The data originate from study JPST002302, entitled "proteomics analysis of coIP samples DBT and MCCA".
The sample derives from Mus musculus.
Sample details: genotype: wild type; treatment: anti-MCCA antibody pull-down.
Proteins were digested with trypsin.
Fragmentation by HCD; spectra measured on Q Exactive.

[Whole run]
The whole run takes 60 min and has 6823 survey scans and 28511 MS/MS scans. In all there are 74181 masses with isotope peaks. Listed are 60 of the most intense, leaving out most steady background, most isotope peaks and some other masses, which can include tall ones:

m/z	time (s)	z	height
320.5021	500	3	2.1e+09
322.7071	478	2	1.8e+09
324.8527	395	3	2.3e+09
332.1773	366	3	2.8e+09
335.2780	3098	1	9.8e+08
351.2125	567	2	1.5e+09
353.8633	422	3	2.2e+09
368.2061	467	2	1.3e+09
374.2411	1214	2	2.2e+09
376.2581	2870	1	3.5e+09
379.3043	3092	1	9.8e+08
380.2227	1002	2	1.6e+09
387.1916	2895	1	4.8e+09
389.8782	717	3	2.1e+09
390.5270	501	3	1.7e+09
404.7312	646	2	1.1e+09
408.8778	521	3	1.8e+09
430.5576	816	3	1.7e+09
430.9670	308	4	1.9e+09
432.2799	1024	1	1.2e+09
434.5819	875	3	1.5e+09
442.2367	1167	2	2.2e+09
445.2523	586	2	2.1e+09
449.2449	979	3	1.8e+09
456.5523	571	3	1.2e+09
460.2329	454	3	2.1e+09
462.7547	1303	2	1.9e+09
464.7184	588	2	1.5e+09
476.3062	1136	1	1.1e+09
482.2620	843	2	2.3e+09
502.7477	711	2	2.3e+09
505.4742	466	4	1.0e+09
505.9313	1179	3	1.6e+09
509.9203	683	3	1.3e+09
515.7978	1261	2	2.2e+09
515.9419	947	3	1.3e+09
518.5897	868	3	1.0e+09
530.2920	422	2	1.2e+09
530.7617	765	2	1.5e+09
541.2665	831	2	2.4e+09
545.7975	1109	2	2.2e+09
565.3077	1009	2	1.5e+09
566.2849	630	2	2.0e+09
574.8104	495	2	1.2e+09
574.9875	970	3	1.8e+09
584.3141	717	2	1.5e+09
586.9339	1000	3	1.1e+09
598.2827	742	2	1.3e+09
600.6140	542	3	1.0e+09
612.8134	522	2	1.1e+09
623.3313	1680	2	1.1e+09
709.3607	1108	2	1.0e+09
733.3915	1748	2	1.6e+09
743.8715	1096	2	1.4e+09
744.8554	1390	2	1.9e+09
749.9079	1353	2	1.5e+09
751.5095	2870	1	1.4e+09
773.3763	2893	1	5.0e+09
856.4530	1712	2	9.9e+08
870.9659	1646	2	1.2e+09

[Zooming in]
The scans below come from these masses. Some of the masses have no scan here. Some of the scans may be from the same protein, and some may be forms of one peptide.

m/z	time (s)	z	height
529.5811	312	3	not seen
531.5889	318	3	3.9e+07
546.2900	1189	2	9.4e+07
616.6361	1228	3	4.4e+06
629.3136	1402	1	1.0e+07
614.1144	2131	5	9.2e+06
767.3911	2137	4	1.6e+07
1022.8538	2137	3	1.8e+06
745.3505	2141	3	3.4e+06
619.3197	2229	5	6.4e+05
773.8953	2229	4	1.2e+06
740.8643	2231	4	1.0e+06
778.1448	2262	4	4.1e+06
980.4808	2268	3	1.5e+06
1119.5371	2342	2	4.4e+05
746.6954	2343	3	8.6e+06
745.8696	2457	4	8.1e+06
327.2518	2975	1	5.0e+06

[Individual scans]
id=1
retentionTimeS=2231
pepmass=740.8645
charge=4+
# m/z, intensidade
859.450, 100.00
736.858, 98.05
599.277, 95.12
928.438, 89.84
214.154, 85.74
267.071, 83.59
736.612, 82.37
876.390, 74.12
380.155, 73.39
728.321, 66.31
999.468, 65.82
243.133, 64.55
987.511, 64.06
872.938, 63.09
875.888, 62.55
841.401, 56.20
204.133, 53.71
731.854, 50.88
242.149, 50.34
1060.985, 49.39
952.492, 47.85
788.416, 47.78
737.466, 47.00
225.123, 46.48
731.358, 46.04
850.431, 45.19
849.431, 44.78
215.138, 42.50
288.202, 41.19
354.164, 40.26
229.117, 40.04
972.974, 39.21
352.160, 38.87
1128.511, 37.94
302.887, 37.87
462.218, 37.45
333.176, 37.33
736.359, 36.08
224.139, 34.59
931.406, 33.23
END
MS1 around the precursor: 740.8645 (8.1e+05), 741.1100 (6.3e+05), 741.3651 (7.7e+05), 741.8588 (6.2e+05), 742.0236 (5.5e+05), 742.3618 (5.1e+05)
Ion assignments:
y2 204.133
y3 333.176
y4 462.218
y5 599.277
y6 728.321
y7 841.401
y8 928.438
y9 999.468
y10 1128.511
y16++ 875.888
y19++ 1060.985
b2 242.149
y17-NH3++ 931.406
b2-H2O 224.139
b2-NH3 225.123
b3-NH3 354.164
b8-NH3 952.492
b15-NH3++ 872.938
b17-NH3++ 972.974
a2 214.154
p-H2O++++ 736.359
p-NH3++++ 736.612
int LE-CO 215.138
int EV 229.117
int LE 243.133
p-NH3++++ isotope 736.858
y16++ isotope 876.390
Leading candidate: QLEVEKLELQSALEEAEASLEHEEGK plus a sodium ion in place of a proton (+21.982 Da), site not determined
Conf.: about even
Not ruled out: none

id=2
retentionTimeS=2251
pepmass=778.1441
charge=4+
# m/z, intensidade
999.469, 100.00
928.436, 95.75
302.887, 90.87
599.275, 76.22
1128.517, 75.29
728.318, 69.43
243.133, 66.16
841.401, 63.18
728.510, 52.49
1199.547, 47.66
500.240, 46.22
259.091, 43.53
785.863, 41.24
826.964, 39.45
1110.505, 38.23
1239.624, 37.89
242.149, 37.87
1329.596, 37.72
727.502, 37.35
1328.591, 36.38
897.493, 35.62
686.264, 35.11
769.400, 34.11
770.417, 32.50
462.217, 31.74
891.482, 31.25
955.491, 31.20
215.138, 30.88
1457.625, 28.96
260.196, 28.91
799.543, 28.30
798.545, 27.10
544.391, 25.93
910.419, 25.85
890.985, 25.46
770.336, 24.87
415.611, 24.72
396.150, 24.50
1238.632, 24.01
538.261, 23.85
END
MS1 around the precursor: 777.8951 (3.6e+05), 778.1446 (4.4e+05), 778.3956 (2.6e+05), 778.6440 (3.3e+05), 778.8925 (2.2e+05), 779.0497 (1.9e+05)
Ion assignments:
y4 462.217
y5 599.275
y6 728.318
y7 841.401
y8 928.436
y9 999.469
y9++ 500.240
y10 1128.517
y11 1199.547
y12 1328.591
y13 1457.625
y14++ 785.863
b14++ 826.964
b15++ 891.482
y8-H2O 910.419
y10-H2O 1110.505
int LE-CO 215.138
int QL 242.149
int LE 243.133
int EE 259.091
int EHE 396.150
y12 isotope 1329.596
Leading candidate: [+43.0058]-KQLEVEKLELQSALEEAEASLEHEEGK
Conf.: less likely
Not ruled out: none

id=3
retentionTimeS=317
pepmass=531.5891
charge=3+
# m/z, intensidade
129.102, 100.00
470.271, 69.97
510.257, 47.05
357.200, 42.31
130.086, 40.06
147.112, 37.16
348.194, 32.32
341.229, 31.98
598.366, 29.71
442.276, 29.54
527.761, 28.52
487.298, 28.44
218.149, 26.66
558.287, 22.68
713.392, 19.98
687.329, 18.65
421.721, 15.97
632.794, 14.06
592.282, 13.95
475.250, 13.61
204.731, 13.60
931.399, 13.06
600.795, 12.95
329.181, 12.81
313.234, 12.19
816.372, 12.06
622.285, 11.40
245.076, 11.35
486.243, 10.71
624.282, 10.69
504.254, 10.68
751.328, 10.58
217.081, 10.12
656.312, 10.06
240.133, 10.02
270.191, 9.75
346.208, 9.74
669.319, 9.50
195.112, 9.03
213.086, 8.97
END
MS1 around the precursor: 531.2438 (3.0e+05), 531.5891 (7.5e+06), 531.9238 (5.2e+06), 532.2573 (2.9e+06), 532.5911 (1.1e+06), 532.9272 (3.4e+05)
Ion assignments:
y1 147.112
y2 218.149
y3 346.208
y4 475.250
y5 622.285
y6 751.328
b5 598.366
b6 713.392
b6++ 357.200
b7++ 421.721
b8++ 486.243
b10++ 624.282
y1-H2O 129.102
y1-NH3 130.086
y3-NH3 329.181
y5-CH4SO 558.287
y6-CH4SO 687.329
y7-CH4SO 816.372
y8-CH4SO 931.399
b6-H2O++ 348.194
p-CH4SO+++ 510.257
Leading candidate: KLAEK[+27.9949]DEEM[+15.9949]EQAK
Conf.: about even
Not ruled out: [+27.9949]-KLAEKDEEM[+15.9949]EQAK (less likely)

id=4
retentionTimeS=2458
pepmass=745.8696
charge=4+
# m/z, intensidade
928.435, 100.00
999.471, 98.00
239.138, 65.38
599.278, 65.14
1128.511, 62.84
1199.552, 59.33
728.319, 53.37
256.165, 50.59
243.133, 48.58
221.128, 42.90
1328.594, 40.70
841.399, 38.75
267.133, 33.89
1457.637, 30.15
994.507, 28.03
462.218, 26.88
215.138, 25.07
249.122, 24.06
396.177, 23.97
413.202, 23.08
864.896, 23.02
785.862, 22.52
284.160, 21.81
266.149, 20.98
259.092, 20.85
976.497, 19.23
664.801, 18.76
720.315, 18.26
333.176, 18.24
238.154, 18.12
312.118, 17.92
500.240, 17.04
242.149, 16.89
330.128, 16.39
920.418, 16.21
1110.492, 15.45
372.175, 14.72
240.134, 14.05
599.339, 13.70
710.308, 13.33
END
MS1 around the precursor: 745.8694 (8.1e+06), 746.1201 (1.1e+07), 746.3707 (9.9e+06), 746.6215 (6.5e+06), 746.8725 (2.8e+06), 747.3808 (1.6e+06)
Ion assignments:
y3 333.176
y4 462.218
y5 599.278
y6 728.319
y7 841.399
y8 928.435
y9 999.471
y9++ 500.240
y10 1128.511
y11 1199.552
y12 1328.594
y12++ 664.801
y13 1457.637
y14++ 785.862
y16++ 864.896
b2 284.160
b3 413.202
y6-H2O 710.308
y13-H2O++ 720.315
y17-NH3++ 920.418
b2-H2O 266.149
b2-NH3 267.133
b3-NH3 396.177
b8-NH3 994.507
a2 256.165
int LE-CO 215.138
int LQ 242.149
int LE 243.133
int EE 259.092
int EEA-H2O 312.118
int EEA 330.128
int LEE 372.175
Leading candidate: [+42.0106]-QLEVEKLELQSALEEAEASLEHEEGK
Conf.: about even
Not ruled out: none

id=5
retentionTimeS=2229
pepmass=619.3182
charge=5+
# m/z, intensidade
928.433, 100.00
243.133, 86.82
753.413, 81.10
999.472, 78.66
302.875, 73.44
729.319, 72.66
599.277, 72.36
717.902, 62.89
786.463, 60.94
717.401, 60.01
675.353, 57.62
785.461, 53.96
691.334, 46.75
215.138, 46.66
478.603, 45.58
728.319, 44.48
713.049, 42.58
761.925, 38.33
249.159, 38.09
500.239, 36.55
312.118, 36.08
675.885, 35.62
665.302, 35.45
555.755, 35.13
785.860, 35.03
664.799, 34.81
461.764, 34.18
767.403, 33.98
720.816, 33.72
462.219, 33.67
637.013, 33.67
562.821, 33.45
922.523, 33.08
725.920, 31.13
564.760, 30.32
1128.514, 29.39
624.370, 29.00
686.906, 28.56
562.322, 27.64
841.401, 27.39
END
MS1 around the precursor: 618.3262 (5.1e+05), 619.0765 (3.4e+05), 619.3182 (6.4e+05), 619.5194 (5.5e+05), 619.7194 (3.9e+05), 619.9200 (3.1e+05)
Ion assignments:
y4 462.219
y5 599.277
y6 728.319
y7 841.401
y8 928.433
y9 999.472
y9++ 500.239
y10 1128.514
y10++ 564.760
y12++ 664.799
y13++ 729.319
y14++ 785.860
b5 624.370
b6 753.413
b9++ 562.322
b13++ 761.925
y10-H2O++ 555.755
b12-H2O++ 717.401
int LE-CO 215.138
int LE 243.133
b9++ isotope 562.821
y12++ isotope 665.302
b12-H2O++ isotope 717.902
Leading candidate: [+26.0157]-KQLEVEKLELQSALEEAEASLEHEEGK
Conf.: highly likely
Not ruled out: none

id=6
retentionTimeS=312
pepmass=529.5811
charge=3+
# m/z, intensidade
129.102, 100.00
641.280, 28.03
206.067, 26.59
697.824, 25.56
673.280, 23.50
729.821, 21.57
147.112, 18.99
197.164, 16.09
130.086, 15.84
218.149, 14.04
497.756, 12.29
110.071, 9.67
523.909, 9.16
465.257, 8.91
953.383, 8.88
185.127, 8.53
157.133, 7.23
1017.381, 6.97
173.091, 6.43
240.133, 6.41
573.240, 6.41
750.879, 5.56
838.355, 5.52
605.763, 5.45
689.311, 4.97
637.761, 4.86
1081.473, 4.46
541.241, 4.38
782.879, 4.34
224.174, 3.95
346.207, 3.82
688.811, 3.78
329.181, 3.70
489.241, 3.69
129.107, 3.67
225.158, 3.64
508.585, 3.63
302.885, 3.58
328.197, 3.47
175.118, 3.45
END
Ion assignments:
y1 147.112
y2 218.149
y3 346.207
y8 1017.381
y9++ 573.240
y10++ 637.761
y11++ 673.280
y12++ 729.821
y1-H2O 129.102
y1-NH3 130.086
y3-H2O 328.197
y3-NH3 329.181
y7-CH4SO 838.355
y8-CH4SO 953.383
y9-CH4SO 1081.473
y9-CH4SO++ 541.241
y10-CH4SO++ 605.763
y11-CH4SO++ 641.280
y12-CH4SO++ 697.824
b2-H2O 224.174
b2-NH3 225.158
p-NH3+++ 523.909
Leading candidate: KLAEKDEEM[+15.9949]EQAK plus a sodium ion in place of a proton (+21.982 Da), site not determined
Conf.: highly likely
Not ruled out: none

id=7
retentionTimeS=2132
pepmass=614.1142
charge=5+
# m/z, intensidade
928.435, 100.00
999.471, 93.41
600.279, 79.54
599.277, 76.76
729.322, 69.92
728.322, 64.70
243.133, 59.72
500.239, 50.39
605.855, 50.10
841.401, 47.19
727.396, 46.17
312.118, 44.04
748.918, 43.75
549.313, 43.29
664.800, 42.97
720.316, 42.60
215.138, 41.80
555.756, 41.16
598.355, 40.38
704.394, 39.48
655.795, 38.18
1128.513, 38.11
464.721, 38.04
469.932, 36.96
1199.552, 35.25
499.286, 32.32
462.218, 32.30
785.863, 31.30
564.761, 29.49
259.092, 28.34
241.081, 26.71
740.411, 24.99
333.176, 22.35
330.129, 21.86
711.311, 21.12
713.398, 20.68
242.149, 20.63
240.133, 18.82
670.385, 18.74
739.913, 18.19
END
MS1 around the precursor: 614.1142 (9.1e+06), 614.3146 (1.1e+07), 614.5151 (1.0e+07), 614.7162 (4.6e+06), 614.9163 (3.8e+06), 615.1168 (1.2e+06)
Relative to scan 5, the neutral mass is about 26.02 Da lighter. The peaks in common include that scan's y8, y9, y9++, y10, y10++, y12++, y13++ and y14++. Moved by the same mass, divided by the ion's charge: that scan's b5 to 598.355, b6 to 727.396, b9++ to 549.313, b13++ to 748.918.
Ion assignments:
y3 333.176
y4 462.218
y5 599.277
y6 728.322
y7 841.401
y8 928.435
y8++ 464.721
y9 999.471
y9++ 500.239
y10 1128.513
y10++ 564.761
y11 1199.552
y11++ 600.279
y12++ 664.800
y13++ 729.322
y14++ 785.863
b4 499.286
b5 598.355
b6 727.396
b9++ 549.313
b10++ 605.855
b12++ 713.398
b13++ 748.918
y10-H2O++ 555.756
y12-H2O++ 655.795
y13-H2O++ 720.316
b2-NH3 240.133
b12-H2O++ 704.394
b13-H2O++ 739.913
b13-NH3++ 740.411
int LE-CO 215.138
int EE-H2O 241.081
int QL 242.149
int LE 243.133
int EE 259.092
int EEA-H2O 312.118
int EEA 330.129
Leading candidate: KQLEVEKLELQSALEEAEASLEHEEGK
Conf.: almost certain
Not ruled out: none

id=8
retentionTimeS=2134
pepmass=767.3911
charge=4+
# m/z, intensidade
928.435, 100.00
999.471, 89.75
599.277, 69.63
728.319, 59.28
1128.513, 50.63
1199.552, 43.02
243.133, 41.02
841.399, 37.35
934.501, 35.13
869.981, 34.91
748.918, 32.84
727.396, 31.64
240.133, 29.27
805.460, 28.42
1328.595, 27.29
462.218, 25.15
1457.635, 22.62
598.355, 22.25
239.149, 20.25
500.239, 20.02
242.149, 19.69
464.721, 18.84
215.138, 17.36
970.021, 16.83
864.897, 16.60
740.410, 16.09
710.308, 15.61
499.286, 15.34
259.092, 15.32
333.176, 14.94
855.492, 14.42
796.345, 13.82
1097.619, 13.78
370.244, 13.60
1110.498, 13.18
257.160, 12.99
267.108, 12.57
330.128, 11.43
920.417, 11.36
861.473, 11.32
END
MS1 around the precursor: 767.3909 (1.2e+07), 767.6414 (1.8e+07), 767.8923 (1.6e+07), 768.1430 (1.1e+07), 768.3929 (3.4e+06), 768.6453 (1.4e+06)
The same neutral mass as scan 7, in a different charge state and at about the same time. Shared peaks include scan 7's y6, y7, y8, y8++, y9, y9++, y10 and y11.
Ion assignments:
y3 333.176
y4 462.218
y5 599.277
y6 728.319
y7 841.399
y8 928.435
y8++ 464.721
y9 999.471
y9++ 500.239
y10 1128.513
y11 1199.552
y12 1328.595
y13 1457.635
y16++ 864.897
b2 257.160
b3 370.244
b4 499.286
b5 598.355
b6 727.396
b7 855.492
b9 1097.619
b13++ 748.918
b14++ 805.460
b15++ 869.981
b16++ 934.501
b17++ 970.021
y6-H2O 710.308
y10-H2O 1110.498
y17-NH3++ 920.417
b2-H2O 239.149
b2-NH3 240.133
b13-NH3++ 740.410
b15-NH3++ 861.473
int LE-CO 215.138
int QL 242.149
int LE 243.133
int EE 259.092
int EH 267.108
int EEA 330.128
Leading candidate: KQLEVEKLELQSALEEAEASLEHEEGK
Conf.: almost certain
Not ruled out: none

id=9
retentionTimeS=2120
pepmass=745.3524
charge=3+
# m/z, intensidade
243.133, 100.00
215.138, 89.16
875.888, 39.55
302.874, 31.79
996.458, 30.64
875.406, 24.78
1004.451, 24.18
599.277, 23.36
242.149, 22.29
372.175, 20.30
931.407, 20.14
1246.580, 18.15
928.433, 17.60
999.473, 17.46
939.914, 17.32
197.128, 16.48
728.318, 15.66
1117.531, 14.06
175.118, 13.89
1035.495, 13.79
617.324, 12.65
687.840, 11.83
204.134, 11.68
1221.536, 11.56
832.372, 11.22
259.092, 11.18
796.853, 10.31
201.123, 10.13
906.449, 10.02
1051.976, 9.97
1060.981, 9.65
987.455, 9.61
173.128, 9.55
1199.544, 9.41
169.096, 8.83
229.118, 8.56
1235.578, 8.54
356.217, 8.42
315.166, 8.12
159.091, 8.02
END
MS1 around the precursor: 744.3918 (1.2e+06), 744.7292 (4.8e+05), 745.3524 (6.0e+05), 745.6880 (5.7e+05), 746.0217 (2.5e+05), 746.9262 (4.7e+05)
Against scan 7, the neutral mass is about 832.50 Da lighter. Recurring here: scan 7's y5, y6, y8, y9 and y11.
Ion assignments:
y2 204.134
y5 599.277
y6 728.318
y8 928.433
y9 999.473
y11 1199.544
y14++ 796.853
y15++ 832.372
y16++ 875.888
y17++ 939.914
y18++ 996.458
y19++ 1060.981
b2 243.133
b3 356.217
b9 1035.495
b11 1235.578
y3-H2O 315.166
y17-NH3++ 931.407
y18-H2O++ 987.455
y19-H2O++ 1051.976
a2 215.138
int SL-CO 173.128
int SL 201.123
int LQ 242.149
int EE 259.092
Leading candidate: LELQSALEEAEASLEHEEGK with a sodium ion in place of a proton (+21.982 Da) (unlocalised)
Conf.: highly likely
Not ruled out: none

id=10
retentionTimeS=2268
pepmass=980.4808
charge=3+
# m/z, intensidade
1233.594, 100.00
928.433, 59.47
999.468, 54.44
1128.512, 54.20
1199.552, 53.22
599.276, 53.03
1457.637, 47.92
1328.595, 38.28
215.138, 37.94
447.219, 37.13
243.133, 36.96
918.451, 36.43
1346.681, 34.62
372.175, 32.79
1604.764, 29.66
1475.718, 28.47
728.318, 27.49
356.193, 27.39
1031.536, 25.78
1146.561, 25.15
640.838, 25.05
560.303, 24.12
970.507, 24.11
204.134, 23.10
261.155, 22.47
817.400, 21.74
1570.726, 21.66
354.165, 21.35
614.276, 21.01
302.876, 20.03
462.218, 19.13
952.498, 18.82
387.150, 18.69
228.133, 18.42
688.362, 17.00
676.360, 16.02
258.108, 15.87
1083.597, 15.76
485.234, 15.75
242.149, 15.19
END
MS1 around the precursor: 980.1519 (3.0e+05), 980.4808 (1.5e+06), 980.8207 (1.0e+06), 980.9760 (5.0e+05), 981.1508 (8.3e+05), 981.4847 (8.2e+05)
Relative to scan 7, the neutral mass is about 127.11 Da lighter. The peaks in common include that scan's y4, y5, y6, y8, y9, y10 and y11. Moved by the same mass: scan 7's b4 to 372.175 (b3 here).
Ion assignments:
y2 204.134
y4 462.218
y5 599.276
y6 728.318
y8 928.433
y9 999.468
y10 1128.512
y11 1199.552
y12 1328.595
y13 1457.637
y14 1570.726
b2 243.133
b3 372.175
b8 970.507
b9 1083.597
b3-H2O 354.165
b8-H2O 952.498
b11-H2O++ 640.838
b12-H2O++ 676.360
a2 215.138
int LQ 242.149
Leading candidate: Q[+0.9840]LEVEKLELQSALEEAEASLEHEEGK
Conf.: almost certain
Not ruled out: none

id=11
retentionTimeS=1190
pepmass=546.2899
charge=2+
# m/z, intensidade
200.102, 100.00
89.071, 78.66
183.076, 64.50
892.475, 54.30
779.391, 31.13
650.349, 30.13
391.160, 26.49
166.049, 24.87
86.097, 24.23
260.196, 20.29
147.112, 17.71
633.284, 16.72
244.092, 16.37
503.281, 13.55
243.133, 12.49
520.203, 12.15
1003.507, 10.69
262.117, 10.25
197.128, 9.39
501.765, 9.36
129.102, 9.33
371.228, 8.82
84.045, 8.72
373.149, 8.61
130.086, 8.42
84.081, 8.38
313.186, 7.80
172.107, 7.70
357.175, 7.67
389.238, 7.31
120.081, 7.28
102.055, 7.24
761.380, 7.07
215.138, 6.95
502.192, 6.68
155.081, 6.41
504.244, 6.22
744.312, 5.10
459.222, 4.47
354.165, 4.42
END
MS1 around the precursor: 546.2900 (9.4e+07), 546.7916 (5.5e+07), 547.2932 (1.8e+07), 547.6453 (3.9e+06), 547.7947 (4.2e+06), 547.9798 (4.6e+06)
Ion assignments:
y1 147.112
y2 260.196
y3 389.238
y4 503.281
y5 650.349
y6 779.391
y7 892.475
b2 200.102
b3 313.186
y1-H2O 129.102
y1-NH3 130.086
y3-H2O 371.228
y6-H2O 761.380
y8-NH3 1003.507
y8-H2O++ 501.765
b2-NH3 183.076
a2 172.107
int LE-CO 215.138
int LE 243.133
int NQ[+0.9840] 244.092
int FN 262.117
int NQ[+0.9840]I 357.175
int EFN-H2O 373.149
int EFN 391.160
int LEFN 504.244
int EFNQ[+0.9840] 520.203
imm E-H2O 84.045
imm K-NH3 84.081
imm L/I 86.097
imm E 102.055
imm F 120.081
Leading candidate: AQLEFNQ[+0.9840]IK
Conf.: highly likely
Not ruled out: AQLEFN[+0.9840]QIK (less likely)

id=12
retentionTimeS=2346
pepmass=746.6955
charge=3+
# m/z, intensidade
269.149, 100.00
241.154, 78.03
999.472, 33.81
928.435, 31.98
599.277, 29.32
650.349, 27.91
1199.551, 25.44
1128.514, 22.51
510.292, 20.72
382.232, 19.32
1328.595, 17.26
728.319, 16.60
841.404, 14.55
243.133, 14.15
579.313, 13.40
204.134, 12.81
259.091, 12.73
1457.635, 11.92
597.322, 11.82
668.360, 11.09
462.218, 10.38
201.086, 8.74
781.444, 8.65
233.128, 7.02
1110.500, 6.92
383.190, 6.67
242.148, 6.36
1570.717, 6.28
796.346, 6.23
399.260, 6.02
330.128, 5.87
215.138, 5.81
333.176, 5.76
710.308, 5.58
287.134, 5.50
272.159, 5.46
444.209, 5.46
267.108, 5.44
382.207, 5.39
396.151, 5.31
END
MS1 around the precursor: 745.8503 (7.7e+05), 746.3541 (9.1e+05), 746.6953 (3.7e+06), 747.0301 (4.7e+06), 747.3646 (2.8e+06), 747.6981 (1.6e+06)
Relative to scan 5, the neutral mass is about 854.49 Da lighter. Shared peaks include that scan's y4, y5, y6, y7, y8, y9 and y10.
Ion assignments:
y2 204.134
y3 333.176
y4 462.218
y5 599.277
y6 728.319
y7 841.404
y8 928.435
y9 999.472
y10 1128.514
y11 1199.551
y12 1328.595
y13 1457.635
y14 1570.717
b2 269.149
b3 382.232
b4 510.292
b5 597.322
b6 668.360
b7 781.444
y4-H2O 444.209
y6-H2O 710.308
y10-H2O 1110.500
b5-H2O 579.313
b6-H2O 650.349
a2 241.154
int EA 201.086
int EL-CO 215.138
int LQ 242.148
int EL 243.133
int EE 259.091
int EH 267.108
int SAL 272.159
int QSA 287.134
int EEA 330.128
int EHE 396.151
Leading candidate: [+26.0157]-LELQSALEEAEASLEHEEGK
Conf.: highly likely
Not ruled out: none

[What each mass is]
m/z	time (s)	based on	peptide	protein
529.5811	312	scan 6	KLAEKDEEM[+15.9949]EQAK and a sodium ion in place of a proton (+21.982 Da), position not fixed by the fragments	Myh6 (or a close relative)
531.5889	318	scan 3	KLAEK[+27.9949]DEEM[+15.9949]EQAK (site uncertain)	Myh6 (or a close relative)
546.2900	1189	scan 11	AQLEFNQ[+0.9840]IK (site uncertain)	Myh6 (or a close relative)
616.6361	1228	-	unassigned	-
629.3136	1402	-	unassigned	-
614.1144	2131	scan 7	KQLEVEKLELQSALEEAEASLEHEEGK	Myh6
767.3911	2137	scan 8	KQLEVEKLELQSALEEAEASLEHEEGK	Myh6
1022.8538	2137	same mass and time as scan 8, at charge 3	KQLEVEKLELQSALEEAEASLEHEEGK	Myh6
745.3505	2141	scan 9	LELQSALEEAEASLEHEEGK and a sodium ion in place of a proton (+21.982 Da), position not fixed by the fragments	Myh6 (or a close relative)
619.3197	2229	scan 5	[+26.0157]-KQLEVEKLELQSALEEAEASLEHEEGK	Myh6
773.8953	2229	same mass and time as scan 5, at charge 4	[+26.0157]-KQLEVEKLELQSALEEAEASLEHEEGK	Myh6
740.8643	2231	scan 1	QLEVEKLELQSALEEAEASLEHEEGK, carrying a sodium ion in place of a proton (+21.982 Da) at an undetermined site (only a guess)	Myh6, if the peptide is right
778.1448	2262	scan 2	[+43.0058]-KQLEVEKLELQSALEEAEASLEHEEGK (only a guess)	Myh6, if the peptide is right
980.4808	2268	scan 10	Q[+0.9840]LEVEKLELQSALEEAEASLEHEEGK	Myh6
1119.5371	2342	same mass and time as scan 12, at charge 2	[+26.0157]-LELQSALEEAEASLEHEEGK	Myh6 (or a close relative)
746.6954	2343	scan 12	[+26.0157]-LELQSALEEAEASLEHEEGK	Myh6 (or a close relative)
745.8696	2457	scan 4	[+42.0106]-QLEVEKLELQSALEEAEASLEHEEGK (uncertain)	Myh6, if the peptide is right
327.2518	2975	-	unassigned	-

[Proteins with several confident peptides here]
- Scans 3, 5, 6, 7, 8, 9, 10, 11 and 12: 5 peptides of Myosin-6 (Myh6, Q02566). These scans cover residues 1533-1559, 1563-1571 and 1577-1589 of its 1938 residues. 3 of the peptides could also come from a close relative. Scans 1, 2 and 4 may belong here too.